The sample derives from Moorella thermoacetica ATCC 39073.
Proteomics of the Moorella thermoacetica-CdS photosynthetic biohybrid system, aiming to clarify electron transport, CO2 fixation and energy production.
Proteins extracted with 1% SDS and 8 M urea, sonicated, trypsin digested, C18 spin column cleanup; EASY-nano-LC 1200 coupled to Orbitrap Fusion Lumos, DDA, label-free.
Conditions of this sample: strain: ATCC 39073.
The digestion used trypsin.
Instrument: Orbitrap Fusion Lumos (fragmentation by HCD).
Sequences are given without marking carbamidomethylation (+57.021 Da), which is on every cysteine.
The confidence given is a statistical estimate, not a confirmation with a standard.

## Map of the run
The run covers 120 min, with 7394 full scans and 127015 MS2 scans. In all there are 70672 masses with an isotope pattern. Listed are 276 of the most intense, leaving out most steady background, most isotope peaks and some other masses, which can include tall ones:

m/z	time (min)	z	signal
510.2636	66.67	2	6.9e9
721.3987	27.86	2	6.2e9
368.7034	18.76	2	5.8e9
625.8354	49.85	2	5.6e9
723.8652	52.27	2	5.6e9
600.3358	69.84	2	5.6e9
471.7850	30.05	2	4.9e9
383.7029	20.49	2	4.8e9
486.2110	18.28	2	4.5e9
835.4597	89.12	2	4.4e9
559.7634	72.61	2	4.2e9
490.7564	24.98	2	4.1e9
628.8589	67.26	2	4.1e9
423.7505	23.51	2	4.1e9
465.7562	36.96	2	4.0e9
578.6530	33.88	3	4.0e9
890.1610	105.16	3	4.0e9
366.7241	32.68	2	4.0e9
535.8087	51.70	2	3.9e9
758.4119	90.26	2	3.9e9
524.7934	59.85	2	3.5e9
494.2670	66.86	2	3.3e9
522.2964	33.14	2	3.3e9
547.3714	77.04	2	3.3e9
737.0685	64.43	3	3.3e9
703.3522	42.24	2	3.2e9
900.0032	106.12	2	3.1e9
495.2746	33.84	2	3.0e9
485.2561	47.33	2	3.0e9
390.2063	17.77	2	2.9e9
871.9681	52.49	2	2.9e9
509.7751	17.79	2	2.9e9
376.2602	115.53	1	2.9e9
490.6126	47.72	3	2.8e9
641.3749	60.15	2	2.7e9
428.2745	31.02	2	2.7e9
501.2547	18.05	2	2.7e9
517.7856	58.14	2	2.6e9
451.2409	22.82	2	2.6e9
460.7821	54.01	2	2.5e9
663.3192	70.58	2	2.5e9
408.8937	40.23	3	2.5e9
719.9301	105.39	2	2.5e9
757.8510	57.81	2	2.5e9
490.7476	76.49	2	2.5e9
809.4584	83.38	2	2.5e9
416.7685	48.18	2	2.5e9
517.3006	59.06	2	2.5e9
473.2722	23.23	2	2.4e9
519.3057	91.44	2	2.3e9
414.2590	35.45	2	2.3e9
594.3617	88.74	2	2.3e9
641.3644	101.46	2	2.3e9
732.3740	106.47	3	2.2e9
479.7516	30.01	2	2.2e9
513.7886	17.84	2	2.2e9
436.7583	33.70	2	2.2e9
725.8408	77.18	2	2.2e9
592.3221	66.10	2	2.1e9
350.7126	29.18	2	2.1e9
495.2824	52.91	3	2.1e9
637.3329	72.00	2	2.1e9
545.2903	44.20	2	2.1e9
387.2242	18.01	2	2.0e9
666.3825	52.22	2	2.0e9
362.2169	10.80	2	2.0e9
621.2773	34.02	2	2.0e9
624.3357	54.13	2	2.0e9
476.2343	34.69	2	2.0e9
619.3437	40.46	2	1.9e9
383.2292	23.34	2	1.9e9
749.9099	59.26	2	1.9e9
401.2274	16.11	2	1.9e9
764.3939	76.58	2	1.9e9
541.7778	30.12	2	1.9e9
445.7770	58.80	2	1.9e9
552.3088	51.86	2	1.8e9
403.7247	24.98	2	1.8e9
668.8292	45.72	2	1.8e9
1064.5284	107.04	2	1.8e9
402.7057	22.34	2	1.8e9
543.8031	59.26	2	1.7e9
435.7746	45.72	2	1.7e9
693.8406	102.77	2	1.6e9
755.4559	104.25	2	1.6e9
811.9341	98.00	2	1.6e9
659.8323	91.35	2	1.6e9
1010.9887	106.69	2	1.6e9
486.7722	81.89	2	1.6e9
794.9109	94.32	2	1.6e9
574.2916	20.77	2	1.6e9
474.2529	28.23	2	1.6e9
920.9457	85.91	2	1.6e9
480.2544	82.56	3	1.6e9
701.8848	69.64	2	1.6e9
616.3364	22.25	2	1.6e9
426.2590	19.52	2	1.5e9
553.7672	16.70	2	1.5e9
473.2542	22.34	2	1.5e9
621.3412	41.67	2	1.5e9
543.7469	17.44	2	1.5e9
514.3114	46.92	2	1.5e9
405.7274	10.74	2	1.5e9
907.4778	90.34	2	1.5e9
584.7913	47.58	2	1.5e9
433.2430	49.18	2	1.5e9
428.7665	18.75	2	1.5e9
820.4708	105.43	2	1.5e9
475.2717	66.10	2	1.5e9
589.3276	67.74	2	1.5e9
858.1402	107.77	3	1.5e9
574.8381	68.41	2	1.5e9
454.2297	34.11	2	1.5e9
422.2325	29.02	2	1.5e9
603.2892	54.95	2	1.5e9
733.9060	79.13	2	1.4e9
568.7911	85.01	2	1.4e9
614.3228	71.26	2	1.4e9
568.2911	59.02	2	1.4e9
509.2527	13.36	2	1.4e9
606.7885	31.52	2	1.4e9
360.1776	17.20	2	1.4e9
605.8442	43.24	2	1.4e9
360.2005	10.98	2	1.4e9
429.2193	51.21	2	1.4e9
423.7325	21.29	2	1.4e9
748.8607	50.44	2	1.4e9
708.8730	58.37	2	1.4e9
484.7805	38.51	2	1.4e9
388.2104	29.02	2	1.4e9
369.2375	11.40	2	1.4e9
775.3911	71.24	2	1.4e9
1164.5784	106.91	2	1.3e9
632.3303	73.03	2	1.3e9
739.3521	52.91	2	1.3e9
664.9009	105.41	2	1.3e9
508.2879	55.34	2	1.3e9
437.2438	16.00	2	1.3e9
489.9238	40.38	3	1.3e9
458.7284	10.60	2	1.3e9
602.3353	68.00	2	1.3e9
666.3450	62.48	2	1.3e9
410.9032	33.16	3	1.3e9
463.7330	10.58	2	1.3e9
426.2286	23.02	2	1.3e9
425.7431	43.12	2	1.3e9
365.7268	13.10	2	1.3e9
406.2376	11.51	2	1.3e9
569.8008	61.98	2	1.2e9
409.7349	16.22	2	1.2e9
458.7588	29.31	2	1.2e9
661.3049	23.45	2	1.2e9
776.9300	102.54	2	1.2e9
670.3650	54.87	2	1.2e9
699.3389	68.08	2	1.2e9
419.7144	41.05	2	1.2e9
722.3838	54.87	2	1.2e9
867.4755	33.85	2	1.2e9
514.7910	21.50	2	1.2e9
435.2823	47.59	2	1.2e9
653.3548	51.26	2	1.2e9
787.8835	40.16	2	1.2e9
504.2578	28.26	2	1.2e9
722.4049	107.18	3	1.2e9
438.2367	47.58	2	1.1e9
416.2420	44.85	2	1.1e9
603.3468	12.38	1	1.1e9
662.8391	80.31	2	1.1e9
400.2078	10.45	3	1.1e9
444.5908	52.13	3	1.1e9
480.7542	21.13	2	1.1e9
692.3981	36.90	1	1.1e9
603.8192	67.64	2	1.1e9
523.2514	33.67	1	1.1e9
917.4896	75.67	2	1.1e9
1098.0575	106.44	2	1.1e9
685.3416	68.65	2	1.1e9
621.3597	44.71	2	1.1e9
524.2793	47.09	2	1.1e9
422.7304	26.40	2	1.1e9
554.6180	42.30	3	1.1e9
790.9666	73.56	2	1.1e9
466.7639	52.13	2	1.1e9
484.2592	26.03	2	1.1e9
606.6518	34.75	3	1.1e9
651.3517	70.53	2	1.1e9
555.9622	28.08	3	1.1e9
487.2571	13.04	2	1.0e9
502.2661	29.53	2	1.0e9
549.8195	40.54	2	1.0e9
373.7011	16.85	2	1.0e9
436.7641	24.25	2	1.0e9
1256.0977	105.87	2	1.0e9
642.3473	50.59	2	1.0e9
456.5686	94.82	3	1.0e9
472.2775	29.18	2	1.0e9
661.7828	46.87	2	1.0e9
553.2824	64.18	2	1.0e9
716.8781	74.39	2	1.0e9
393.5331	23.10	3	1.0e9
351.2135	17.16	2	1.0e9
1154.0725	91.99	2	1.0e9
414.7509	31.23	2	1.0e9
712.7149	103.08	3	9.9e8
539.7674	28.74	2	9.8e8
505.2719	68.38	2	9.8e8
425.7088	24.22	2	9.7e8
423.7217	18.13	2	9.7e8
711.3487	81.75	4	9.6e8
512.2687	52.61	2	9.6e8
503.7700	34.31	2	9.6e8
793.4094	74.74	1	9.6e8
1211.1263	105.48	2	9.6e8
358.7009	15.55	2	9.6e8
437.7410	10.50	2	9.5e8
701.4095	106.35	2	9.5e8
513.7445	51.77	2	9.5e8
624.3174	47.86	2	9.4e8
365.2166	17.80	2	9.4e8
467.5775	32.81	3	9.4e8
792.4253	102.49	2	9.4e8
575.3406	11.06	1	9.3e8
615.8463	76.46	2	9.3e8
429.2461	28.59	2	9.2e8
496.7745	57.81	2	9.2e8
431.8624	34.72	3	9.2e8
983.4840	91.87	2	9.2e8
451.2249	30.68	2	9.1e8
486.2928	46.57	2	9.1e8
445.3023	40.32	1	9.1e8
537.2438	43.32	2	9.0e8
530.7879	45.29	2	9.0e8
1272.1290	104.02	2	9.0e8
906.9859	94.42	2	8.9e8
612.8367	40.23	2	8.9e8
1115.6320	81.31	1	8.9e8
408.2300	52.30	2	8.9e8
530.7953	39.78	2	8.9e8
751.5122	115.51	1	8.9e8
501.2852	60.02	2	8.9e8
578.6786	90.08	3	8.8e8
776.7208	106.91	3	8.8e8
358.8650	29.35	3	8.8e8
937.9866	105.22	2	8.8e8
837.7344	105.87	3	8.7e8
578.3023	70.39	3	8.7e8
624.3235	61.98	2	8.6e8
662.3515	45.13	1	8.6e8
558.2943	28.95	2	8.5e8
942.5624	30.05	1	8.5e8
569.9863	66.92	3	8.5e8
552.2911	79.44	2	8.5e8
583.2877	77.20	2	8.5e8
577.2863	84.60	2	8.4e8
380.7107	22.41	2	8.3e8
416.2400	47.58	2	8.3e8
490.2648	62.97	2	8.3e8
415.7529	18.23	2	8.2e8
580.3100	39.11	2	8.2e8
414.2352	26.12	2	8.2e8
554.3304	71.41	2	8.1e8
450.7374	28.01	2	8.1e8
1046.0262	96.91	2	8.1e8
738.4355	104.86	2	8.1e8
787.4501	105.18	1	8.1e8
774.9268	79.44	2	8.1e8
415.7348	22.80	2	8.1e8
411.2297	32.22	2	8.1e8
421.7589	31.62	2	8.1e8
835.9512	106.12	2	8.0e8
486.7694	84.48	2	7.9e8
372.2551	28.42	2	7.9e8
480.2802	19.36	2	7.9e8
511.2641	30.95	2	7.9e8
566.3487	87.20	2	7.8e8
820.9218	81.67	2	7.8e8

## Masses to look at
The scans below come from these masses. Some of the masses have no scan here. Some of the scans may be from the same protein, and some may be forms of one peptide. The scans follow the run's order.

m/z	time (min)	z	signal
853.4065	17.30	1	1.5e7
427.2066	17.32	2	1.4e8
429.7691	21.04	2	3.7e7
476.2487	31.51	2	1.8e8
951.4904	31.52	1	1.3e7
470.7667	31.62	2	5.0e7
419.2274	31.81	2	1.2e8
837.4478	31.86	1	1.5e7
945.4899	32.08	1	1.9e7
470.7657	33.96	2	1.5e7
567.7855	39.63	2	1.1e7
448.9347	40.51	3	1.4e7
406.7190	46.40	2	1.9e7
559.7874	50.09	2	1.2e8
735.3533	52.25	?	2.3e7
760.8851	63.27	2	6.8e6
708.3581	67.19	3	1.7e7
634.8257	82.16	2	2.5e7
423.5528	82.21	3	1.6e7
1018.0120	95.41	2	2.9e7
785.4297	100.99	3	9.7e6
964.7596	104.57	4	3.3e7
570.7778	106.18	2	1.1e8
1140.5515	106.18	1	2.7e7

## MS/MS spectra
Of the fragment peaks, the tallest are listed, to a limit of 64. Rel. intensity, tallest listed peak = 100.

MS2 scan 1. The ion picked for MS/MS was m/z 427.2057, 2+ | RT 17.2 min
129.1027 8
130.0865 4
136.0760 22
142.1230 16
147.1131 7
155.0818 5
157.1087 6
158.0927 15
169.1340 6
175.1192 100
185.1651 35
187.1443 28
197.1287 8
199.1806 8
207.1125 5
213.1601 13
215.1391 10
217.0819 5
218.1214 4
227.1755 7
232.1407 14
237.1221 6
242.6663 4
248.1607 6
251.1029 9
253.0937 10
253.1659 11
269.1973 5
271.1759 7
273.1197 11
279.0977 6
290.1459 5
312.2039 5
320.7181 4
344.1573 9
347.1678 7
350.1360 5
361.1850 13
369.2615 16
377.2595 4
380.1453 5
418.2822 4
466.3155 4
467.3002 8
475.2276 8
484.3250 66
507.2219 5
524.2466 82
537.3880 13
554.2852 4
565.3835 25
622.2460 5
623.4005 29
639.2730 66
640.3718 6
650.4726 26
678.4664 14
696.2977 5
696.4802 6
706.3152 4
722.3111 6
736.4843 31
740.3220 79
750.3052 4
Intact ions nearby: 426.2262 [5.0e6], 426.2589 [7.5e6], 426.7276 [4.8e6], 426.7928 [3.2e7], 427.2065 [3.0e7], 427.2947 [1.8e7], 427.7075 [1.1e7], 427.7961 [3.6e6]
Matched peaks: 175.1192 = y(1), 524.2466 = y(4), 740.3220 = y(6), 639.2730 = y(5), 187.1443 = a(2), 136.0760 = imm(Y), 158.0927 = y(1)-NH3, 361.1850 = y(3), 273.1197 = y(2)-NH3, 215.1391 = b(2), 344.1573 = y(3)-NH3, 251.1029 = internal DY-CO, 197.1287 = b(2)-H2O, 279.0977 = internal DY, 722.3111 = y(6)-H2O, 157.1087 = y(1)-H2O, 507.2219 = y(4)-NH3, 217.0819 = internal TD, 622.2460 = y(5)-NH3, 290.1459 = y(2), 350.1360 = internal DYA, 380.1453 = internal TDY
Candidates, best first: {"ITDYADR": "confident, 99%"}
From: Leucine--tRNA ligase (leuS, Q2RKZ1)
Likely also present: VLRPVIR (2+, m/z 426.79): 213.1601 = b(2), 369.2615 = b(3), 466.3155 = b(4), 484.3250 = y(4), 565.3835 = b(5), 678.4664 = b(6)

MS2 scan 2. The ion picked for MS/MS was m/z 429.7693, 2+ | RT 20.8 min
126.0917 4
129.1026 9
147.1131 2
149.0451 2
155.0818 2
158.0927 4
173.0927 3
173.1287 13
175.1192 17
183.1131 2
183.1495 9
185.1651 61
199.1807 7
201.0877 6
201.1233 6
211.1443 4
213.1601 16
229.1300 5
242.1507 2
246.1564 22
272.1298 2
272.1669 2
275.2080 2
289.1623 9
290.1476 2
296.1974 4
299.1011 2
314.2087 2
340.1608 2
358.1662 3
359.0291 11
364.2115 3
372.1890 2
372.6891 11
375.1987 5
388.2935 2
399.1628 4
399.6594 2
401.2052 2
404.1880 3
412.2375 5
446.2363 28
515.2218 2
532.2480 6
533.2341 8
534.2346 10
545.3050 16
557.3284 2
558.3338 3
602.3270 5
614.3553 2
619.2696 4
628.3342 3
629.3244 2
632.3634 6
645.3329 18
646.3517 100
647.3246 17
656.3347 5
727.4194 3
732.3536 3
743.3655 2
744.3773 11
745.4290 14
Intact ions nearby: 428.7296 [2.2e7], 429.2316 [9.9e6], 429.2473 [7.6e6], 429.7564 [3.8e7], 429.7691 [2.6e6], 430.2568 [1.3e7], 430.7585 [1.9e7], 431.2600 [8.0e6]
Matched peaks: 129.1026 = y(1)-H2O, 199.1807 = a(2), 632.3634 = y(5), 147.1131 = y(1), 275.2080 = y(2), 388.2935 = y(3), 614.3553 = y(5)-H2O
Candidates, best first: {"LLEDLKK": "tentative, 60%"}
From: Leucine--tRNA ligase (leuS, Q2RKZ1), if the peptide is right

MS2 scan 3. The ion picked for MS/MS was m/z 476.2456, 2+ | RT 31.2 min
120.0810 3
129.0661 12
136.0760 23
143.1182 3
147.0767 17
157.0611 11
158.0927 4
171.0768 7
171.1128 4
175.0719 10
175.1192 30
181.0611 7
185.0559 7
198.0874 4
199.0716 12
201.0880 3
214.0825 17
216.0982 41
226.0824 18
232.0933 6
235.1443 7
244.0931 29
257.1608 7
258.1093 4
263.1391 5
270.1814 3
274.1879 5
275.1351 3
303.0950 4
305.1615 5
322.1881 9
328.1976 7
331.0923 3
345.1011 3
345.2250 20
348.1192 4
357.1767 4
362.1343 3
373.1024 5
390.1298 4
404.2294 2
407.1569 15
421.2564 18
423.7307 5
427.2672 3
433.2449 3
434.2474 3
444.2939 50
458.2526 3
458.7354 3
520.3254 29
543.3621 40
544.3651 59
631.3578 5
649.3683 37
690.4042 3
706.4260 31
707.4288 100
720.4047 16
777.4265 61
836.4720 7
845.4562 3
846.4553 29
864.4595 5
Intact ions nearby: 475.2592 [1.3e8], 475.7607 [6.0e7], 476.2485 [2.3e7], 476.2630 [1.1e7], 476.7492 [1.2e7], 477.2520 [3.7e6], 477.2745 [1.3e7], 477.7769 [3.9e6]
Matched peaks: 777.4265 = y(7), 216.0982 = internal SGA, 649.3683 = y(5), 175.1192 = y(1), 846.4553 = y(8)-H2O, 520.3254 = y(4), 421.2564 = y(3), 147.0767 = a(2), 214.0825 = b(3)-H2O, 720.4047 = y(6), 157.0611 = b(2)-H2O, 175.0719 = b(2), 322.1881 = y(2), 232.0933 = b(3), 423.7307 = y(8)-H2O²⁺, 864.4595 = y(8), 305.1615 = y(2)-NH3, 631.3578 = y(5)-H2O, 198.0874 = internal SGA-H2O, 158.0927 = y(1)-NH3, 258.1093 = internal GAE, 357.1767 = internal GAEV, 120.0810 = imm(F), 404.2294 = y(3)-NH3
Candidates, best first: {"SSGAEVVFR": "fairly confident, 90%"}
From: Leucine--tRNA ligase (leuS, Q2RKZ1)
Likely also present: NEYVVAVR (2+, m/z 475.26): 244.0931 = b(2), 274.1879 = y(2), 345.2250 = y(3), 407.1569 = b(3), 444.2939 = y(4), 543.3621 = y(5), 706.4260 = y(6)

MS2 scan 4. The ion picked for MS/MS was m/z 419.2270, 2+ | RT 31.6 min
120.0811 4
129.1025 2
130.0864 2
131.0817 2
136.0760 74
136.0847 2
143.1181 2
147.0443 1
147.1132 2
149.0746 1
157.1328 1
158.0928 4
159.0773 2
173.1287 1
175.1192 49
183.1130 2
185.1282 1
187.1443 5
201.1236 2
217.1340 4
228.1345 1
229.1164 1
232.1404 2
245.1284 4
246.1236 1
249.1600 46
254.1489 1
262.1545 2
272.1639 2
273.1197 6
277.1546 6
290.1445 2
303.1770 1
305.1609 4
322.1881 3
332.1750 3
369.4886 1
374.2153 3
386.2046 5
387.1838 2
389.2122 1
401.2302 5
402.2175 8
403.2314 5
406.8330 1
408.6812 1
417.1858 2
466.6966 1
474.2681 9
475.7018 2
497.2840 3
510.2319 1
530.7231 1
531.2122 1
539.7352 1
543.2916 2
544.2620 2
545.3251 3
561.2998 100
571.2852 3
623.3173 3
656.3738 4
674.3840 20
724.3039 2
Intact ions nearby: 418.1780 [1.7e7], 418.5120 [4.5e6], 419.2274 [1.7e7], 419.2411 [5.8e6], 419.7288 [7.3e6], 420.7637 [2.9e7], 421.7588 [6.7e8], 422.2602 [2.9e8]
Matched peaks: 561.2998 = y(5), 136.0760 = imm(Y), 175.1192 = y(1), 249.1600 = a(2), 674.3840 = y(6), 474.2681 = y(4), 273.1197 = y(2)-NH3, 277.1546 = b(2), 403.2314 = y(3), 386.2046 = y(3)-NH3, 158.0928 = y(1)-NH3, 656.3738 = y(6)-H2O, 543.2916 = y(5)-H2O, 290.1445 = y(2), 159.0773 = internal SA, 183.1130 = internal LS-H2O, 201.1236 = internal LS, 131.0817 = internal SA-CO, 157.1328 = internal AL-CO, 173.1287 = internal LS-CO, 229.1164 = internal LD, 185.1282 = internal AL
Candidates, best first: {"YLSALDR": "confident, 99%"}
From: Leucine--tRNA ligase (leuS, Q2RKZ1)

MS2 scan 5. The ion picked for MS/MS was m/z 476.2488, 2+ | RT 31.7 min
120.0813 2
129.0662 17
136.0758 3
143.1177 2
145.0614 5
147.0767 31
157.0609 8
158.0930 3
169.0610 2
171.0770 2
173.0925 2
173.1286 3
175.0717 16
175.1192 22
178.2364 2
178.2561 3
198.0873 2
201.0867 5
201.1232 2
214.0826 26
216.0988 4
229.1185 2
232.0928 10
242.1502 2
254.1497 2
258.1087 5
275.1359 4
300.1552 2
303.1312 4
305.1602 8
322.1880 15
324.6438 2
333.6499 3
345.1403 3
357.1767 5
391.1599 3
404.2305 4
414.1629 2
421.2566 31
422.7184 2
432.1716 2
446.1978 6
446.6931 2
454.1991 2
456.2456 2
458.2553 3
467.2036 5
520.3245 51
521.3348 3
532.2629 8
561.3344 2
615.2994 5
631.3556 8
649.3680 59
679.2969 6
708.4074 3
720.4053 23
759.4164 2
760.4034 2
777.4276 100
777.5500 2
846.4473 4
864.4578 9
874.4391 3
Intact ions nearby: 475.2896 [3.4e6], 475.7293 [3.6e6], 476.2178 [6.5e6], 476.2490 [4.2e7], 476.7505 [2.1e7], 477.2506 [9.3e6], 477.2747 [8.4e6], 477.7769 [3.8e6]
Same precursor as scan 3 and at about the same time. Recurring here: that scan's y(1), y(2), y(3), y(4), y(5), y(6), y(7) and y(8).
Matched peaks: 777.4276 = y(7), 649.3680 = y(5), 520.3245 = y(4), 421.2566 = y(3), 147.0767 = a(2), 214.0826 = b(3)-H2O, 720.4053 = y(6), 175.1192 = y(1), 129.0662 = internal GA, 175.0717 = b(2), 322.1880 = y(2), 232.0928 = b(3), 864.4578 = y(8), 157.0609 = b(2)-H2O, 305.1602 = y(2)-NH3, 631.3556 = y(5)-H2O, 258.1087 = internal GAE, 357.1767 = internal GAEV, 201.0867 = internal AE, 145.0614 = internal SG, 216.0988 = internal SGA, 275.1359 = a(4), 303.1312 = b(4), 846.4473 = y(8)-H2O, 404.2305 = y(3)-NH3, 345.1403 = internal SGAE, 158.0930 = y(1)-NH3, 414.1629 = b(5)-H2O, 432.1716 = b(5), 173.0925 = internal AE-CO, 229.1185 = internal EV, 198.0873 = internal SGA-H2O, 759.4164 = y(7)-H2O, 120.0813 = imm(F), 201.1232 = internal EV-CO, 300.1552 = internal AEV, 760.4034 = y(7)-NH3
Candidates, best first: {"SSGAEVVFR": "confident, 99%"}
From: Leucine--tRNA ligase (leuS, Q2RKZ1)

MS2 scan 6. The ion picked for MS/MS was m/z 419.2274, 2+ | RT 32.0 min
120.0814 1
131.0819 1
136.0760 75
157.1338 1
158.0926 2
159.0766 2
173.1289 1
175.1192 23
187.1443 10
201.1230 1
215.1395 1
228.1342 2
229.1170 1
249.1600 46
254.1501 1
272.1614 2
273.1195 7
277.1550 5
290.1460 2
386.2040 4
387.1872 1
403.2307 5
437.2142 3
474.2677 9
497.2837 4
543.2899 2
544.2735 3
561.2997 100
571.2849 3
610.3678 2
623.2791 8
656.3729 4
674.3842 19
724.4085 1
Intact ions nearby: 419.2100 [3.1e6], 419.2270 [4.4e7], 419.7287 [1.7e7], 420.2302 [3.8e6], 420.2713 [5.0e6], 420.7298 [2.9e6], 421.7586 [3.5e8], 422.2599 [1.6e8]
Same precursor as scan 4 and at about the same time. Recurring here: scan 4's b(2), y(1), y(2), y(3), y(4), y(5) and y(6).
Matched peaks: 561.2997 = y(5), 136.0760 = imm(Y), 249.1600 = a(2), 175.1192 = y(1), 674.3842 = y(6), 474.2677 = y(4), 273.1195 = y(2)-NH3, 277.1550 = b(2), 403.2307 = y(3), 386.2040 = y(3)-NH3, 656.3729 = y(6)-H2O, 544.2735 = y(5)-NH3, 543.2899 = y(5)-H2O, 290.1460 = y(2), 158.0926 = y(1)-NH3, 159.0766 = internal SA, 272.1614 = internal LSA, 387.1872 = internal SALD, 229.1170 = internal LD, 131.0819 = internal SA-CO, 254.1501 = internal LSA-H2O, 201.1230 = internal LS, 173.1289 = internal LS-CO
Candidates, best first: {"YLSALDR": "confident, 99%"}
From: Leucine--tRNA ligase (leuS, Q2RKZ1)

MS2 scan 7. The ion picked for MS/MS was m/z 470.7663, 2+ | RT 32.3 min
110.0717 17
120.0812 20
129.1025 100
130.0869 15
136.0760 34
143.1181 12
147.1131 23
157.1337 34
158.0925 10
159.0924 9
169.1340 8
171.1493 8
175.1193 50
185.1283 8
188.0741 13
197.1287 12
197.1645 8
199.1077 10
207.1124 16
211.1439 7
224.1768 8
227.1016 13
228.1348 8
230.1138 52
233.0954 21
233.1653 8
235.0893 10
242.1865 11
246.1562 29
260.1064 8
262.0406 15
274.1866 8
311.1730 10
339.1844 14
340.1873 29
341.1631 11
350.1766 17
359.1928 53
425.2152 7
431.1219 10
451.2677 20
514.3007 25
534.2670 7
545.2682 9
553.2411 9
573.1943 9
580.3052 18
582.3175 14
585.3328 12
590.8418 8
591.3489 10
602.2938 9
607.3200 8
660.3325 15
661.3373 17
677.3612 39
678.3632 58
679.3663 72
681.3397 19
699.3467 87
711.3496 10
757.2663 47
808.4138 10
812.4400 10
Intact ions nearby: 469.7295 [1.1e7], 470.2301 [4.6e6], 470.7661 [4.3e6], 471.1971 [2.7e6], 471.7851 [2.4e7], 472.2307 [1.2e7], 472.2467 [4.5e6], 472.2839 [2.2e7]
Matched peaks: 129.1025 = y(1)-H2O, 699.3467 = y(6), 359.1928 = y(3), 147.1131 = y(1), 681.3397 = y(6)-H2O, 350.1766 = y(6)²⁺, 130.0869 = y(1)-NH3, 341.1631 = internal PGW, 242.1865 = b(2), 159.0924 = imm(W), 545.2682 = y(4), 602.2938 = y(5), 553.2411 = internal PGWPD, 224.1768 = b(2)-H2O
Candidates, best first: {"KLPGWPDK": "confident, 99%"}
From: Leucine--tRNA ligase (leuS, Q2RKZ1)

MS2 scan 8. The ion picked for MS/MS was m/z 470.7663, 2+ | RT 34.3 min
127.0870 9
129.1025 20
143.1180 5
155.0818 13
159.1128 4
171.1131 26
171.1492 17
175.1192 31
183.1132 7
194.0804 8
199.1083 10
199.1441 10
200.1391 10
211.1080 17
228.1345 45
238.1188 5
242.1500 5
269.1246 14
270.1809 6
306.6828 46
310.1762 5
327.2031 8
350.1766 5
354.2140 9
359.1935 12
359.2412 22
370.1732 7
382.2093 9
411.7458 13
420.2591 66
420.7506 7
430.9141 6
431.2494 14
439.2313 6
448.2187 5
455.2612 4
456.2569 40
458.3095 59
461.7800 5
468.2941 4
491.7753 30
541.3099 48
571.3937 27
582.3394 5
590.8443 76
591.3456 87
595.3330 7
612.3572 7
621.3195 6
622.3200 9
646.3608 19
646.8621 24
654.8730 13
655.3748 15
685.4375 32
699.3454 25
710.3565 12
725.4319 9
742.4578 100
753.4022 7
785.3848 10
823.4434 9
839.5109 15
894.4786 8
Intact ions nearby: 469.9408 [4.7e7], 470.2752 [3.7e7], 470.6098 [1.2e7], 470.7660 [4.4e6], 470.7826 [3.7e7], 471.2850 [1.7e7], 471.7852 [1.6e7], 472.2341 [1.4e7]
Same precursor as scan 7, but 2 min later. The peaks in common include that scan's y(3), y(6) and y(6)²⁺.
Matched peaks: 699.3454 = y(6), 129.1025 = y(1)-H2O, 359.1935 = y(3), 350.1766 = y(6)²⁺, 582.3394 = b(5)
Candidates, best first: {"KLPGWPDK": "fairly confident, 90%"}
From: Leucine--tRNA ligase (leuS, Q2RKZ1)

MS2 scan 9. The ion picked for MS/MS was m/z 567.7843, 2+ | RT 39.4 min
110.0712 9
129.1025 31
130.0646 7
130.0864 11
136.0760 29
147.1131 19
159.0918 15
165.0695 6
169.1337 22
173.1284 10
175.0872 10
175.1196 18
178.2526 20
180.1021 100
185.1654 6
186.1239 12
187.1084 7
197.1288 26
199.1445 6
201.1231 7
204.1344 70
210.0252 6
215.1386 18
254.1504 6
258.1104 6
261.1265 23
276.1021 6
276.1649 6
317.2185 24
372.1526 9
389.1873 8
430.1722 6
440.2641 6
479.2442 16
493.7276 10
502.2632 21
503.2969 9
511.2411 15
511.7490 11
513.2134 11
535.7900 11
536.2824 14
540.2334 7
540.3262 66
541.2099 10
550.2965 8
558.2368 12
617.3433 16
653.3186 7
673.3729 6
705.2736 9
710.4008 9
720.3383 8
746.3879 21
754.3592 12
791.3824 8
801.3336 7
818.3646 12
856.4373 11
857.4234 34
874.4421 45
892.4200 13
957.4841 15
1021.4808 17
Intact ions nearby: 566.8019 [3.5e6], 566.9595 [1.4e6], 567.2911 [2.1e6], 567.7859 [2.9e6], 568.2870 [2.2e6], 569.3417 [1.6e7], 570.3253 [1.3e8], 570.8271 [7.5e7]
Matched peaks: 204.1344 = y(2), 874.4421 = y(7), 857.4234 = y(7)-NH3, 129.1025 = y(1)-H2O, 197.1288 = b(2)-CH4SO, 317.2185 = y(3), 261.1265 = b(2), 746.3879 = y(6), 147.1131 = y(1), 1021.4808 = y(8), 479.2442 = y(8)-CH4SO²⁺, 617.3433 = y(5), 957.4841 = y(8)-CH4SO, 511.2411 = y(8)²⁺, 159.0918 = imm(W), 186.1239 = y(2)-H2O, 818.3646 = b(6), 130.0864 = y(1)-NH3, 856.4373 = y(7)-H2O, 535.7900 = parent-CH4SO²⁺, 503.2969 = y(4), 372.1526 = b(3)-NH3, 389.1873 = b(3), 801.3336 = b(6)-NH3, 187.1084 = y(2)-NH3, 430.1722 = internal ENW
Candidates, best first: {"IM(+15.99)QENWIGK": "confident, 99%"}
From: Leucine--tRNA ligase (leuS, Q2RKZ1)

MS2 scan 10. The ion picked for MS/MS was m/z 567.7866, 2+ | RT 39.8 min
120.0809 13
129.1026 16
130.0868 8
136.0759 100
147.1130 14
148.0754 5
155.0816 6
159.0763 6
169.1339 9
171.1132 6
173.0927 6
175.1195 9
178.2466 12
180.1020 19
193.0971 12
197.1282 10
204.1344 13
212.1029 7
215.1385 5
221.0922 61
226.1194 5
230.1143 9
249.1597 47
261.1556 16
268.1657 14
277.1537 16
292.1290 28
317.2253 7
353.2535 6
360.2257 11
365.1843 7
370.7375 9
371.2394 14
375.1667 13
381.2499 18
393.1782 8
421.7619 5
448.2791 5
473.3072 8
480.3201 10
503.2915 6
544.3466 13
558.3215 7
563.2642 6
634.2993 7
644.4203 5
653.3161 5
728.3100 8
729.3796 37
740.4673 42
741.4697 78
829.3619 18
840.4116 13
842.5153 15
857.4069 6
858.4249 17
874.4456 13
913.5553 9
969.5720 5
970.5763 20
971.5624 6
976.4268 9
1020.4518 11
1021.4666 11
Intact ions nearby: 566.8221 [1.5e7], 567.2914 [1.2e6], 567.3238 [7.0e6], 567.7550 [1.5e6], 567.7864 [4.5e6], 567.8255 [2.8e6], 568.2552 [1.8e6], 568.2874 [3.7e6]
The same precursor as scan 9 and at about the same time. Recurring here: that scan's y(1), y(2), y(4), y(7) and y(8).
Matched peaks: 129.1026 = y(1)-H2O, 147.1130 = y(1), 874.4456 = y(7), 204.1344 = y(2), 1021.4666 = y(8), 197.1282 = b(2)-CH4SO, 130.0868 = y(1)-NH3, 365.1843 = y(6)-NH3²⁺, 857.4069 = y(7)-NH3, 503.2915 = y(4)
Candidates, best first: {"IM(+15.99)QENWIGK": "fairly confident, 90%"}
From: Leucine--tRNA ligase (leuS, Q2RKZ1)
Likely also present: YGATPVALVNK (2+, m/z 566.82): 221.0922 = b(2), 261.1556 = y(2), 292.1290 = b(3), 360.2257 = y(3), 393.1782 = b(4), 473.3072 = y(4), 544.3466 = y(5), 740.4673 = y(7), 969.5720 = y(10)

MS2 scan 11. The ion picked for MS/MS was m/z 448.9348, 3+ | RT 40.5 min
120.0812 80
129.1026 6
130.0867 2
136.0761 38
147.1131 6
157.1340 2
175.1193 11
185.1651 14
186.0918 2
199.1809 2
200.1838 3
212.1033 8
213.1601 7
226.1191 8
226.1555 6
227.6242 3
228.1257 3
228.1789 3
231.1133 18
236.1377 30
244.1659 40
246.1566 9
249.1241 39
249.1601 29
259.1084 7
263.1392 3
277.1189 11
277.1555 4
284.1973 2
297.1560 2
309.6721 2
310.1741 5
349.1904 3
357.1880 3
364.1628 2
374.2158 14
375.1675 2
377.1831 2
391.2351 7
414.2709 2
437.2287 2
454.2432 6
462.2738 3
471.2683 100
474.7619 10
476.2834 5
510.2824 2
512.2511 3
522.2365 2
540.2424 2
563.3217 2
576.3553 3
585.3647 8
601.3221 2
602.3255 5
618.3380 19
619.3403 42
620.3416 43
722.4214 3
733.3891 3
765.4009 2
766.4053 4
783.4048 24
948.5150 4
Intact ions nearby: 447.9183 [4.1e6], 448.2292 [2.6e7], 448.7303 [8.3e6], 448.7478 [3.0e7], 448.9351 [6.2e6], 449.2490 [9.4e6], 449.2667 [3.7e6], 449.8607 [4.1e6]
Matched peaks: 185.1651 = a(2), 474.7619 = y(8)²⁺, 585.3647 = y(5), 213.1601 = b(2), 129.1026 = y(1)-H2O, 147.1131 = y(1), 948.5150 = y(8), 722.4214 = y(6), 130.0867 = y(1)-NH3, 510.2824 = y(9)²⁺
Candidates, best first: {"LVLAPEHPLVEK": "leaning, 80%"}
From: Leucine--tRNA ligase (leuS, Q2RKZ1), if the peptide is right

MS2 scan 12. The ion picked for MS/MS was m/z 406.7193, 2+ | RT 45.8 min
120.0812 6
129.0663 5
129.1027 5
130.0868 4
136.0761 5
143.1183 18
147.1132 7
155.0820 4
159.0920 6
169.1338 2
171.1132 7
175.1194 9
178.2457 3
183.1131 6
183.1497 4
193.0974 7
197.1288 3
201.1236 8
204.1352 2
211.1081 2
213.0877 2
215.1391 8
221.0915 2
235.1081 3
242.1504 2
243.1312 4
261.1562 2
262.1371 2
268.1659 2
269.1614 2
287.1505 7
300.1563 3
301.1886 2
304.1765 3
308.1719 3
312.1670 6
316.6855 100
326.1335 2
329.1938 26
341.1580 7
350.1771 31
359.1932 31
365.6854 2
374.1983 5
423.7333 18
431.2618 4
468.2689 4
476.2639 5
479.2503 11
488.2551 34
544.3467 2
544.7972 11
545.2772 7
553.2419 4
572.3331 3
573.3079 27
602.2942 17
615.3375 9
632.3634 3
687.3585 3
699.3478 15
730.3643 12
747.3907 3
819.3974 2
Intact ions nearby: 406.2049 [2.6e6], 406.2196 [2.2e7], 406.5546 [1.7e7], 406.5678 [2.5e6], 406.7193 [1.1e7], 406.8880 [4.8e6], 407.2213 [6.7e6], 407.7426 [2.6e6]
Relative to scan 7, the neutral mass is about 128.09 Da lighter. The peaks in common include that scan's y(1), y(3), y(4), y(5), y(6) and y(6)²⁺.
Matched peaks: 359.1932 = y(3), 350.1771 = y(6)²⁺, 602.2942 = y(5), 699.3478 = y(6), 147.1132 = y(1), 545.2772 = y(4), 159.0920 = imm(W), 129.1027 = y(1)-H2O, 130.0868 = y(1)-NH3, 553.2419 = internal PGWPD, 183.1497 = a(2), 262.1371 = y(2), 268.1659 = b(3)
Candidates, best first: {"LPGWPDK": "confident, 99%"}
From: Leucine--tRNA ligase (leuS, Q2RKZ1)
Likely also present: AGLEVDFRPGR (3+, m/z 406.22): 129.0663 = b(2), 175.1194 = y(1), 242.1504 = b(3), 329.1938 = y(3), 632.3634 = y(5), 747.3907 = y(6)

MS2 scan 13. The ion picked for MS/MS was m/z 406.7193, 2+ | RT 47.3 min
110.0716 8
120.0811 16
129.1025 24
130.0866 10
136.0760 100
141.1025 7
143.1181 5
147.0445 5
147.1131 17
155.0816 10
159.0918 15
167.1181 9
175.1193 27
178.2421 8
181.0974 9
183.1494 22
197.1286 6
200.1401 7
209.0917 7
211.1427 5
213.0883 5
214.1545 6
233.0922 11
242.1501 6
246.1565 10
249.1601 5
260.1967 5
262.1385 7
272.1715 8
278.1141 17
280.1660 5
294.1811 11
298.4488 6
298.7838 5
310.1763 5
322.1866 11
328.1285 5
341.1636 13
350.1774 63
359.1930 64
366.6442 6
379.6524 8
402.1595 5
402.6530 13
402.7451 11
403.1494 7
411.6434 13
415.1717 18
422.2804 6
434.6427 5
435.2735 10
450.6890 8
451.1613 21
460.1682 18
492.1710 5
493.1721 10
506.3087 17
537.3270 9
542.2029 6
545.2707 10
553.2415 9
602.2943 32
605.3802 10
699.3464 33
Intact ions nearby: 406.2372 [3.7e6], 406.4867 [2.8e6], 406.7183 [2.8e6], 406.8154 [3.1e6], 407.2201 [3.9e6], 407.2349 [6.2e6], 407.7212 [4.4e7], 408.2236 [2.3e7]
The same precursor as scan 12. The peaks in common include scan 12's y(1), y(2), y(3), y(4), y(5), y(6) and y(6)²⁺.
Matched peaks: 359.1930 = y(3), 350.1774 = y(6)²⁺, 699.3464 = y(6), 602.2943 = y(5), 129.1025 = y(1)-H2O, 183.1494 = a(2), 147.1131 = y(1), 159.0918 = imm(W), 341.1636 = internal PGW, 130.0866 = y(1)-NH3, 545.2707 = y(4), 553.2415 = internal PGWPD, 262.1385 = y(2), 211.1427 = b(2)
Candidates, best first: {"LPGWPDK": "confident, 99%"}
From: Leucine--tRNA ligase (leuS, Q2RKZ1)

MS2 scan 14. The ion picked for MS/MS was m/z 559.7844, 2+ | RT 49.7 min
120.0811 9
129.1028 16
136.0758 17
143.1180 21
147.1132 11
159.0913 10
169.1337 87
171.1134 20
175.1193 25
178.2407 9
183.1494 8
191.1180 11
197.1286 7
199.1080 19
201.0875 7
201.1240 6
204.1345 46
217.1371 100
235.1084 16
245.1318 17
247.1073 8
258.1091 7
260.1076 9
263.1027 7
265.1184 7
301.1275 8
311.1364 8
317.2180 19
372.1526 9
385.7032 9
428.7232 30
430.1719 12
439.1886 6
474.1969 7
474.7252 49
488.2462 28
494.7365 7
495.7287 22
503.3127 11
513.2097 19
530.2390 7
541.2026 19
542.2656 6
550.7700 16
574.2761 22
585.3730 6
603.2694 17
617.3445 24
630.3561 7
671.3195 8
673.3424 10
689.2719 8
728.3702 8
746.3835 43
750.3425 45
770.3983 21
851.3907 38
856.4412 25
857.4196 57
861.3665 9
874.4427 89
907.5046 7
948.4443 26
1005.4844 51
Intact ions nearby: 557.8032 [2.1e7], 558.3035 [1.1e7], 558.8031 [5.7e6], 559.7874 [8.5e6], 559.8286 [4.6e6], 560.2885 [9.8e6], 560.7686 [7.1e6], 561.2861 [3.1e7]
Against scan 9, this peptide measures about 16.00 Da lighter. Shared peaks include that scan's y(1), y(2), y(3), y(5), y(6) and y(7). Moved by the same mass: scan 9's b(2) to 245.1318, y(8) to 1005.4844.
Matched peaks: 217.1371 = a(2), 874.4427 = y(7), 857.4196 = y(7)-NH3, 1005.4844 = y(8), 204.1345 = y(2), 746.3835 = y(6), 428.7232 = y(7)-H2O²⁺, 617.3445 = y(5), 143.1180 = internal IG-CO, 171.1134 = internal IG, 317.2180 = y(3), 245.1318 = b(2), 129.1028 = y(1)-H2O, 430.1719 = internal ENW, 147.1132 = y(1), 159.0913 = imm(W), 260.1076 = internal MQ, 372.1526 = internal QEN, 301.1275 = internal NW, 728.3702 = y(6)-H2O, 494.7365 = y(8)-NH3²⁺, 258.1091 = internal QE
Candidates, best first: {"IMQENWIGK": "fairly confident, 90%"}
From: Leucine--tRNA ligase (leuS, Q2RKZ1)

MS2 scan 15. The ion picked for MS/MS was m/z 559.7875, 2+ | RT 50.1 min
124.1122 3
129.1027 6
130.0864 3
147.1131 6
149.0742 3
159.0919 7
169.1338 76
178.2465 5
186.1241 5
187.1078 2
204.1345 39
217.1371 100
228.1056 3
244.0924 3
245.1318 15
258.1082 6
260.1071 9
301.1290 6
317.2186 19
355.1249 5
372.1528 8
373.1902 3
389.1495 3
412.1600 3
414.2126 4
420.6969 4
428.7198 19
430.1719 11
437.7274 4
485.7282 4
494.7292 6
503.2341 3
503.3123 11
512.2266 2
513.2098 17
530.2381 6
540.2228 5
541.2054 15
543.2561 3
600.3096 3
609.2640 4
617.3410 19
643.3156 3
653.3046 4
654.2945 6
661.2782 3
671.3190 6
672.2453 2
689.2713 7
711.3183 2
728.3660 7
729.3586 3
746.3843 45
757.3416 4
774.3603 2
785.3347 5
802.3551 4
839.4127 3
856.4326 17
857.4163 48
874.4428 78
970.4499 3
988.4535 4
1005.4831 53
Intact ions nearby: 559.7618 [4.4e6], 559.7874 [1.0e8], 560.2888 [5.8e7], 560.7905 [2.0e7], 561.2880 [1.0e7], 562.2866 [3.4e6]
Same precursor as scan 14 and at about the same time. The peaks in common include scan 14's b(2), y(1), y(2), y(3), y(5), y(6), y(7) and y(8).
Matched peaks: 217.1371 = a(2), 874.4428 = y(7), 1005.4831 = y(8), 857.4163 = y(7)-NH3, 746.3843 = y(6), 204.1345 = y(2), 617.3410 = y(5), 317.2186 = y(3), 428.7198 = y(7)-H2O²⁺, 856.4326 = y(7)-H2O, 245.1318 = b(2), 430.1719 = internal ENW, 260.1071 = internal MQ, 372.1528 = internal QEN, 159.0919 = imm(W), 728.3660 = y(6)-H2O, 258.1082 = internal QE, 301.1290 = internal NW, 129.1027 = y(1)-H2O, 494.7292 = y(8)-NH3²⁺, 147.1131 = y(1), 785.3347 = b(6)-NH3, 186.1241 = y(2)-H2O, 802.3551 = b(6), 414.2126 = internal NWI, 437.7274 = y(7)²⁺, 988.4535 = y(8)-NH3, 412.1600 = internal ENW-H2O, 543.2561 = internal ENWI, 373.1902 = b(3), 244.0924 = internal EN, 130.0864 = y(1)-NH3, 729.3586 = y(6)-NH3, 389.1495 = internal MQE, 600.3096 = y(5)-NH3, 187.1078 = y(2)-NH3, 774.3603 = a(6)
Candidates, best first: {"IMQENWIGK": "confident, 99%"}
From: Leucine--tRNA ligase (leuS, Q2RKZ1)

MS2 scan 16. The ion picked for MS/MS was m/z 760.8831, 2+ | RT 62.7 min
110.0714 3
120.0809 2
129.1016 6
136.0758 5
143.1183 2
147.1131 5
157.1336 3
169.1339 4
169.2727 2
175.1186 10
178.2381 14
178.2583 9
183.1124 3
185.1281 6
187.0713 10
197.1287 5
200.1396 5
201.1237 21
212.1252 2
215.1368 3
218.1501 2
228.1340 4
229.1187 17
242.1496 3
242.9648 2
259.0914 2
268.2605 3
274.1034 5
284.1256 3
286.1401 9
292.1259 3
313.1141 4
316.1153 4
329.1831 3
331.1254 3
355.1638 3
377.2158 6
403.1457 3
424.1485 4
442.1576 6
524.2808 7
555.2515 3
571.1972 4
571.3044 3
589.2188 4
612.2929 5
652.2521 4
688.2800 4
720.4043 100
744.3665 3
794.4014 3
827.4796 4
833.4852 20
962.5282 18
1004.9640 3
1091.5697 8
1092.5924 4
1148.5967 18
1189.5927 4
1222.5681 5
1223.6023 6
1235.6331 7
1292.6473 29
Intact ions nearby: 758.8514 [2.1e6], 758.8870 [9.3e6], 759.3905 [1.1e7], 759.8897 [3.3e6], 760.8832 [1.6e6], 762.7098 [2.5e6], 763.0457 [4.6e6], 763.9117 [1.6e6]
Matched peaks: 720.4043 = y(6), 1292.6473 = y(12), 201.1237 = a(2), 833.4852 = y(7), 1148.5967 = y(10), 962.5282 = y(8), 229.1187 = b(2), 187.0713 = internal EG, 175.1186 = y(1), 286.1401 = b(3), 1091.5697 = y(9), 524.2808 = y(4), 1235.6331 = y(11), 377.2158 = y(3), 197.1287 = internal PV, 274.1034 = internal EGS, 688.2800 = b(7), 316.1153 = internal GEE, 169.1339 = internal PV-CO, 403.1457 = internal SGEE, 331.1254 = internal EGSG, 355.1638 = b(4)-H2O, 259.0914 = internal EE, 120.0809 = imm(F)
Candidates, best first: {"VEGSGEEIPVFTTR": "confident, 99%"}
From: Leucine--tRNA ligase (leuS, Q2RKZ1)

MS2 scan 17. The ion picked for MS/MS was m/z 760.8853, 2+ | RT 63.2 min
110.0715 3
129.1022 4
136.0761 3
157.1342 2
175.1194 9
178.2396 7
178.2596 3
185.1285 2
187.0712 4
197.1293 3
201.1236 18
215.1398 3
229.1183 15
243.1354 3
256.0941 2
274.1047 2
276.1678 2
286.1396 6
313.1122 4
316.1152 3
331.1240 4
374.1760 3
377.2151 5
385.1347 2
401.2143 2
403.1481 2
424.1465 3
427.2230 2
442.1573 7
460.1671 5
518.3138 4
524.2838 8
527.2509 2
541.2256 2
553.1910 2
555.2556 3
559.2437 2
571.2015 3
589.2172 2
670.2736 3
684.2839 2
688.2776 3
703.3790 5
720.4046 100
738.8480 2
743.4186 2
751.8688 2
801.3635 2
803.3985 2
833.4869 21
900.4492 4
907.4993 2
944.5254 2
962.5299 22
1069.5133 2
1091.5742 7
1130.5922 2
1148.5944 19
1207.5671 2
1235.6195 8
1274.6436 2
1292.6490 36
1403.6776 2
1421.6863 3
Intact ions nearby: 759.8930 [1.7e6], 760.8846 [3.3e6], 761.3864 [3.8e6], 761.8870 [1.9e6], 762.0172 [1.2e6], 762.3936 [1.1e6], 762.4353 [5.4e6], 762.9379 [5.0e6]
The same precursor as scan 16 and at about the same time. Recurring here: scan 16's y(4), y(6), y(7), y(8), y(9), y(10), y(11) and y(12).
Matched peaks: 720.4046 = y(6), 1292.6490 = y(12), 962.5299 = y(8), 833.4869 = y(7), 1148.5944 = y(10), 201.1236 = a(2), 229.1183 = b(2), 175.1194 = y(1), 1235.6195 = y(11), 524.2838 = y(4), 1091.5742 = y(9), 286.1396 = b(3), 703.3790 = y(6)-NH3, 377.2151 = y(3), 187.0712 = internal EG, 331.1240 = internal EGSG, 243.1354 = internal EI, 688.2776 = b(7), 197.1293 = internal PV, 670.2736 = b(7)-H2O, 316.1152 = internal GEE, 1421.6863 = y(13), 215.1398 = internal EI-CO, 1274.6436 = y(12)-H2O, 403.1481 = internal SGEE, 274.1047 = internal EGS, 276.1678 = y(2), 944.5254 = y(8)-H2O, 256.0941 = internal EGS-H2O, 801.3635 = b(8), 1403.6776 = y(13)-H2O, 541.2256 = b(6)-H2O, 1130.5922 = y(10)-H2O
Candidates, best first: {"VEGSGEEIPVFTTR": "confident, 99%"}
From: Leucine--tRNA ligase (leuS, Q2RKZ1)

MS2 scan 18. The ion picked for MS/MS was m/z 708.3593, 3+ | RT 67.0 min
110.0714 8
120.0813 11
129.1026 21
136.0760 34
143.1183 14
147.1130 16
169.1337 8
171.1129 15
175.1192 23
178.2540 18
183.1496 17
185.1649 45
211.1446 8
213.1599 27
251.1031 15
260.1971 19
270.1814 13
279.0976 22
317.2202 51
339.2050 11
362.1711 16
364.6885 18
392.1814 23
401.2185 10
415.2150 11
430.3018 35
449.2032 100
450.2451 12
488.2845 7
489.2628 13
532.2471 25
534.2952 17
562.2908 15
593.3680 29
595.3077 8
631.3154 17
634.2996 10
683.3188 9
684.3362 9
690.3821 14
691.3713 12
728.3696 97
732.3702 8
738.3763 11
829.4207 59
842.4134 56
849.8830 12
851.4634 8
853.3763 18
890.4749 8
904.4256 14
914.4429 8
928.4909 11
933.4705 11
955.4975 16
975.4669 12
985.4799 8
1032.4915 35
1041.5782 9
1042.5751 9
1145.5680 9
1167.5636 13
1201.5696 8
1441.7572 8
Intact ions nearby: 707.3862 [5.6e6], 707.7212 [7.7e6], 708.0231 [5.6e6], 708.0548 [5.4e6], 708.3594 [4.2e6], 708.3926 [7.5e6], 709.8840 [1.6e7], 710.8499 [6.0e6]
Matched peaks: 728.3696 = y(6), 842.4134 = y(7), 136.0760 = imm(Y), 532.2471 = y(4), 175.1192 = y(1), 364.6885 = y(6)²⁺, 631.3154 = y(5), 955.4975 = y(8), 1167.5636 = b(11), 120.0813 = imm(F), 933.4705 = b(9), 595.3077 = y(10)²⁺
Candidates, best first: {"EKEGLFTGAYAINPVNNER selected as M+1": "fairly confident, 90%"}
From: Leucine--tRNA ligase (leuS, Q2RKZ1)

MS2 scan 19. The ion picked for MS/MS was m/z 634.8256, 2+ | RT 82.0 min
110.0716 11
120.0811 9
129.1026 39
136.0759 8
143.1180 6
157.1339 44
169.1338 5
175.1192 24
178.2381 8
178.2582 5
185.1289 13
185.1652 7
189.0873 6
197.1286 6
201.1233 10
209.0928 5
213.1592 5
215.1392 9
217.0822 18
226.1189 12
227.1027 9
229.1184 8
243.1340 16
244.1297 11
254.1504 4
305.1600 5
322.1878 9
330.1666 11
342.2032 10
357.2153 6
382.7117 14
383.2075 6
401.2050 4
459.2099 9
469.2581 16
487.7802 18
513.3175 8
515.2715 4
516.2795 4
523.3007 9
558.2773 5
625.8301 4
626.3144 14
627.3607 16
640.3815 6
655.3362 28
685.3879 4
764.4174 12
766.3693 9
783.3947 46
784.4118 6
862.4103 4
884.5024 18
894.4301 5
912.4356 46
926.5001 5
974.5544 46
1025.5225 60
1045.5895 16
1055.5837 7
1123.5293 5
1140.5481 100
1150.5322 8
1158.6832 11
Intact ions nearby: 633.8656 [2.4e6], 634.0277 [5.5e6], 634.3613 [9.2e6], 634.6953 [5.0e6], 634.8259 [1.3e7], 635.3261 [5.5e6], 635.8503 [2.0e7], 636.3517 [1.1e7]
Matched peaks: 1140.5481 = y(8), 1025.5225 = y(7), 912.4356 = y(6), 783.3947 = y(5), 655.3362 = y(4), 175.1192 = y(1), 243.1340 = internal LE, 469.2581 = y(3), 626.3144 = parent-NH3²⁺, 226.1189 = b(2)-H2O, 244.1297 = b(2), 201.1233 = internal DL-CO, 120.0811 = imm(F), 215.1392 = internal LE-CO, 322.1878 = y(2), 766.3693 = y(5)-NH3, 227.1027 = b(2)-NH3, 229.1184 = internal DL, 357.2153 = b(3), 1123.5293 = y(8)-NH3, 894.4301 = y(6)-H2O, 305.1600 = y(2)-NH3
Candidates, best first: {"KDLEQWFFR": "confident, 99%"}
From: Leucine--tRNA ligase (leuS, Q2RKZ1)
Likely also present: AISELEVLAPLHNGPALR (3+, m/z 634.03): 185.1289 = b(2), 401.2050 = b(4), 513.3175 = y(5), 627.3607 = y(6), 764.4174 = y(7), 974.5544 = y(9), 1045.5895 = y(10), 1158.6832 = y(11)

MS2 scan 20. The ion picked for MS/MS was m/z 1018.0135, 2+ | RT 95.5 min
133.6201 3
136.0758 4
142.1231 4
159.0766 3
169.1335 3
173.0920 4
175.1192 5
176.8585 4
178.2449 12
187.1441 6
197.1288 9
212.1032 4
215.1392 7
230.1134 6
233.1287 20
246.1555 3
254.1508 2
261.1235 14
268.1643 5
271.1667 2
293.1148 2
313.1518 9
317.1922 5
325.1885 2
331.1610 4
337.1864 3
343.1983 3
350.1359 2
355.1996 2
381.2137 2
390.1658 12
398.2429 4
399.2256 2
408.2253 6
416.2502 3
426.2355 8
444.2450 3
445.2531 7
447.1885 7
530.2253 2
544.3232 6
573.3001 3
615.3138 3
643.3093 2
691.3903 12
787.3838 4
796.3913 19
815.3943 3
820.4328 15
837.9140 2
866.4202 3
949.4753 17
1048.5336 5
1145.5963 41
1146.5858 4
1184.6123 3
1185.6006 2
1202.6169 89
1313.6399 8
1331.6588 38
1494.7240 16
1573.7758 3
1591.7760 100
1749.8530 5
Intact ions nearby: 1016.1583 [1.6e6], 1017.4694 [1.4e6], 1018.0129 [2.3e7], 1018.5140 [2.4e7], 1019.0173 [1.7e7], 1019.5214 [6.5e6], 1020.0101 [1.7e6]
Matched peaks: 1591.7760 = y(14), 1202.6169 = y(11), 1145.5963 = y(10), 1331.6588 = y(12), 233.1287 = internal PY-CO, 796.3913 = y(14)²⁺, 949.4753 = y(8), 1494.7240 = y(13), 820.4328 = y(7), 261.1235 = internal PY, 390.1658 = internal PYE, 691.3903 = y(6), 197.1288 = b(2)-H2O, 1313.6399 = y(12)-H2O, 426.2355 = b(5)-H2O, 215.1392 = b(2), 445.2531 = y(4), 447.1885 = internal PYEG, 230.1134 = internal TAG, 187.1441 = a(2), 544.3232 = y(5), 317.1922 = y(3), 175.1192 = y(1), 268.1643 = b(3)-H2O, 1048.5336 = y(9), 1749.8530 = y(16), 212.1032 = internal TAG-H2O, 173.0920 = internal TA, 331.1610 = internal TAGT, 136.0758 = imm(Y), 787.3838 = y(14)-H2O²⁺, 573.3001 = y(10)²⁺, 444.2450 = b(5), 246.1555 = y(2), 343.1983 = b(4), 866.4202 = y(16)-H2O²⁺, 815.3943 = b(8)-H2O, 416.2502 = a(5), 1184.6123 = y(11)-H2O, 159.0766 = internal GT, 1573.7758 = y(14)-H2O, 1185.6006 = y(11)-NH3, 254.1508 = internal GPV, 350.1359 = internal YEG, 837.9140 = y(15)-H2O²⁺, 325.1885 = b(4)-H2O, 643.3093 = internal PYEGPV, 293.1148 = internal YE
Candidates, best first: {"LTAGTPYEGPVEEFVQAAR": "confident, 99%"}
From: Leucine--tRNA ligase (leuS, Q2RKZ1)

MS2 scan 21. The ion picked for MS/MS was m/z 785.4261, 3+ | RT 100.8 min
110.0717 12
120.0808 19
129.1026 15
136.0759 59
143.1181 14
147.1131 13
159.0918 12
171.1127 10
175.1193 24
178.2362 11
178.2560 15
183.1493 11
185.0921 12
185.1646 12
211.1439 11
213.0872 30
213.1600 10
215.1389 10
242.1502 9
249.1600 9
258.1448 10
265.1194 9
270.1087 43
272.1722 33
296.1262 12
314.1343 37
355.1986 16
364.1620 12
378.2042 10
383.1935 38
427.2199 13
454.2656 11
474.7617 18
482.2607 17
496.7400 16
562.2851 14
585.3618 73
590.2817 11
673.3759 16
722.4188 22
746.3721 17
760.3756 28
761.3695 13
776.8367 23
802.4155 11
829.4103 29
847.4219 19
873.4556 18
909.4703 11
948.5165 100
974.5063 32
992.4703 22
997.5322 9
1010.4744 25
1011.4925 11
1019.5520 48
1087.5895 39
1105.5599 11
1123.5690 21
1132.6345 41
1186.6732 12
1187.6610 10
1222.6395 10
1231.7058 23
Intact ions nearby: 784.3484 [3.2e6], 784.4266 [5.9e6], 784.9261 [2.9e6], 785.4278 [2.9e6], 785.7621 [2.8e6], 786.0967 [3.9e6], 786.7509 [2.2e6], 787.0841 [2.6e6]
Matched peaks: 948.5165 = y(8), 585.3618 = y(5), 136.0759 = imm(Y), 1019.5520 = y(9), 1132.6345 = y(10), 314.1343 = b(3), 213.0872 = b(2), 829.4103 = b(8)-H2O, 1231.7058 = y(11), 722.4188 = y(6), 992.4703 = b(9)-H2O, 1123.5690 = b(10), 847.4219 = b(8), 474.7617 = y(8)²⁺, 746.3721 = b(7), 129.1026 = y(1)-H2O, 562.2851 = a(5), 427.2199 = b(4), 147.1131 = y(1), 110.0717 = imm(H), 296.1262 = b(3)-H2O, 364.1620 = internal PEH, 185.1646 = internal LV-CO, 185.0921 = a(2), 211.1439 = internal PL, 590.2817 = b(5), 183.1493 = internal PL-CO, 1105.5599 = b(10)-H2O, 213.1600 = internal LV, 215.1389 = internal TL, 378.2042 = internal TLY, 1222.6395 = b(11), 258.1448 = y(2)-H2O, 265.1194 = internal TY
Candidates, best first: {"PDTLYGVTYLVLAPEHPLVEK": "confident, 99%"}
From: Leucine--tRNA ligase (leuS, Q2RKZ1)

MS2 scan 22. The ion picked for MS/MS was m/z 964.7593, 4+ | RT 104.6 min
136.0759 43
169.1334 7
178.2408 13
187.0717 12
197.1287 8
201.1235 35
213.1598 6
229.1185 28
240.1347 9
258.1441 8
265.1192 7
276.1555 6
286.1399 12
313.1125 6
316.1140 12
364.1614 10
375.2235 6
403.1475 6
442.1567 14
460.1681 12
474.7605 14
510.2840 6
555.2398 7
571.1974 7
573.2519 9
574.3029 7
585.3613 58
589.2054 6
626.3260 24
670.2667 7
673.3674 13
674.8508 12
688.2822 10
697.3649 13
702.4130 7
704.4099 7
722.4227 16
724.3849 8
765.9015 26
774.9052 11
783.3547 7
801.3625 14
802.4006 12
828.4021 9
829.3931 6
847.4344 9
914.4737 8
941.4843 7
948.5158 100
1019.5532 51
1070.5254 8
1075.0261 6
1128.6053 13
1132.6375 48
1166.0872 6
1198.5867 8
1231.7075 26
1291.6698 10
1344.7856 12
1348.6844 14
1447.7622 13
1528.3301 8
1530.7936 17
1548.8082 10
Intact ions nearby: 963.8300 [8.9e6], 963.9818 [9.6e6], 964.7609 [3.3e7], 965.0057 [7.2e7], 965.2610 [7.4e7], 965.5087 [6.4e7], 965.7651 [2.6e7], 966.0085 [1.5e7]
Relative to scan 21, the neutral mass is about 1501.75 Da heavier. Shared peaks include that scan's y(5), y(6), y(8), y(8)²⁺, y(9), y(10) and y(11).
Matched peaks: 948.5158 = y(8), 585.3613 = y(5), 1019.5532 = y(9), 1132.6375 = y(10), 136.0759 = imm(Y), 201.1235 = a(2), 229.1185 = b(2), 1231.7075 = y(11), 722.4227 = y(6), 474.7605 = y(8)²⁺, 801.3625 = b(8), 673.3674 = internal PEHPLV, 187.0717 = internal EG, 1344.7856 = y(12), 286.1399 = b(3), 316.1140 = internal GEE, 688.2822 = b(7), 364.1614 = internal PEH, 1528.3301 = y(27)²⁺, 197.1287 = internal PV, 258.1441 = a(3), 704.4099 = y(6)-H2O, 670.2667 = b(7)-H2O, 783.3547 = b(8)-H2O, 265.1192 = internal TY, 574.3029 = internal PEHPL, 169.1334 = internal PV-CO, 375.2235 = y(3), 1075.0261 = b(20)²⁺, 1166.0872 = b(22)-H2O²⁺, 213.1598 = internal LV, 510.2840 = y(9)²⁺, 276.1555 = y(2), 403.1475 = internal SGEE
Candidates, best first: {"VEGSGEEIPVFTTRPDTLYGVTYLVLAPEHPLVEK": "fairly confident, 90%"}
From: Leucine--tRNA ligase (leuS, Q2RKZ1)
Likely also present: DWENWQEIMAPGPEAR (2+, m/z 964.93): 626.3260 = y(6), 697.3649 = y(7), 828.4021 = y(8), 941.4843 = y(9), 1070.5254 = y(10), 1198.5867 = y(11)

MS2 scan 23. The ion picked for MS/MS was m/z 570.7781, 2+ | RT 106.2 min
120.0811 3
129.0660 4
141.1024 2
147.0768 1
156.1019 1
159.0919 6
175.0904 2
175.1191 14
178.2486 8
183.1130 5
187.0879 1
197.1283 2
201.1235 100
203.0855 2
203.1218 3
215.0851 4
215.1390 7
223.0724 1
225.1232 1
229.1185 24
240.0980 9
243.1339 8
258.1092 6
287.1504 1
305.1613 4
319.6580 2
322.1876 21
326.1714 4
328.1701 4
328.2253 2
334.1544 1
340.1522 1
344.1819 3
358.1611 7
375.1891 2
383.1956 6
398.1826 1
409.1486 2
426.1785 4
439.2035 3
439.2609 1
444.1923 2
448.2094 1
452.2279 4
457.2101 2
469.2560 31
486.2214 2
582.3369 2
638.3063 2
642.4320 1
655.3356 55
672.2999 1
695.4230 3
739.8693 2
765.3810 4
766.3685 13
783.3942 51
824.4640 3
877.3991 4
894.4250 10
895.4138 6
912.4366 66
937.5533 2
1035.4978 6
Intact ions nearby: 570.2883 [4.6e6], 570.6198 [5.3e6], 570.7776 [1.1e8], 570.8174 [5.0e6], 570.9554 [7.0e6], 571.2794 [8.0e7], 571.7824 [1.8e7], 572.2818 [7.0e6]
Compared with scan 19, the neutral mass is about 128.10 Da lighter. Shared peaks include scan 19's y(1), y(2), y(3), y(4), y(5) and y(6). Moved by the same mass: scan 19's b(3) to 229.1185 (b(2) here).
Matched peaks: 201.1235 = a(2), 912.4366 = y(6), 655.3356 = y(4), 783.3942 = y(5), 469.2560 = y(3), 229.1185 = b(2), 322.1876 = y(2), 175.1191 = y(1), 766.3685 = y(5)-NH3, 894.4250 = y(6)-H2O, 240.0980 = internal EQ-H2O, 243.1339 = internal LE, 358.1611 = b(3), 215.1390 = internal LE-CO, 159.0919 = imm(W), 895.4138 = y(6)-NH3, 258.1092 = internal EQ, 305.1613 = y(2)-NH3, 328.1701 = y(4)²⁺, 452.2279 = y(3)-NH3, 120.0811 = imm(F), 638.3063 = y(4)-NH3, 319.6580 = y(4)-NH3²⁺, 486.2214 = b(4), 672.2999 = b(5), 225.1232 = internal LE-H2O, 340.1522 = b(3)-H2O, 334.1544 = internal WF, 448.2094 = y(6)-NH3²⁺
Candidates, best first: {"DLEQWFFR": "confident, 99%"}
From: Leucine--tRNA ligase (leuS, Q2RKZ1)
Likely also present: MALEILFFR (2+, m/z 570.32): 203.0855 = b(2), 582.3369 = y(4), 695.4230 = y(5), 824.4640 = y(6), 937.5533 = y(7)

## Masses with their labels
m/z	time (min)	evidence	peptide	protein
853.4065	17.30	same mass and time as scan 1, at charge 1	ITDYADR	leuS
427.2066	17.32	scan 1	ITDYADR	leuS
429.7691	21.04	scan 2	LLEDLKK (uncertain)	leuS, if the peptide is right
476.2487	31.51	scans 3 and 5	SSGAEVVFR	leuS
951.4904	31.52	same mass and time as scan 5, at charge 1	SSGAEVVFR	leuS
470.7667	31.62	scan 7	KLPGWPDK	leuS
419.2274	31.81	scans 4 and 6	YLSALDR	leuS
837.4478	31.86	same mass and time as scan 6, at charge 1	YLSALDR	leuS
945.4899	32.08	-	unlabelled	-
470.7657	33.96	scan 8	KLPGWPDK	leuS
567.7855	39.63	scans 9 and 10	IM(+15.99)QENWIGK	leuS
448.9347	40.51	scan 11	LVLAPEHPLVEK (uncertain)	leuS, if the peptide is right
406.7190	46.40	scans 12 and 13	LPGWPDK	leuS
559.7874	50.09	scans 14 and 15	IMQENWIGK	leuS
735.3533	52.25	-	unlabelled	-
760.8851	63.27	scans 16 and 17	VEGSGEEIPVFTTR	leuS
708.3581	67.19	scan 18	EKEGLFTGAYAINPVNNER selected as M+1	leuS
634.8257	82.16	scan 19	KDLEQWFFR	leuS
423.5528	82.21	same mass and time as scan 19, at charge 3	KDLEQWFFR	leuS
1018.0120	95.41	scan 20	LTAGTPYEGPVEEFVQAAR	leuS
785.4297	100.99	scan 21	PDTLYGVTYLVLAPEHPLVEK	leuS
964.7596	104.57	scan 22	VEGSGEEIPVFTTRPDTLYGVTYLVLAPEHPLVEK	leuS
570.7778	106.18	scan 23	DLEQWFFR	leuS
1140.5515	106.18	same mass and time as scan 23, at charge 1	DLEQWFFR	leuS

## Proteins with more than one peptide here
- Scans 1, 3, 4, 5, 6, 7, 8, 9, 10, 12, 13, 14, 15, 16, 17, 18, 19, 20, 21, 22 and 23: 13 peptides of Leucine--tRNA ligase (leuS, Q2RKZ1). These scans cover residues 186-201, 208-215, 218-296 and 302-320 of its 829 residues. Scans 2 and 11 may belong here too.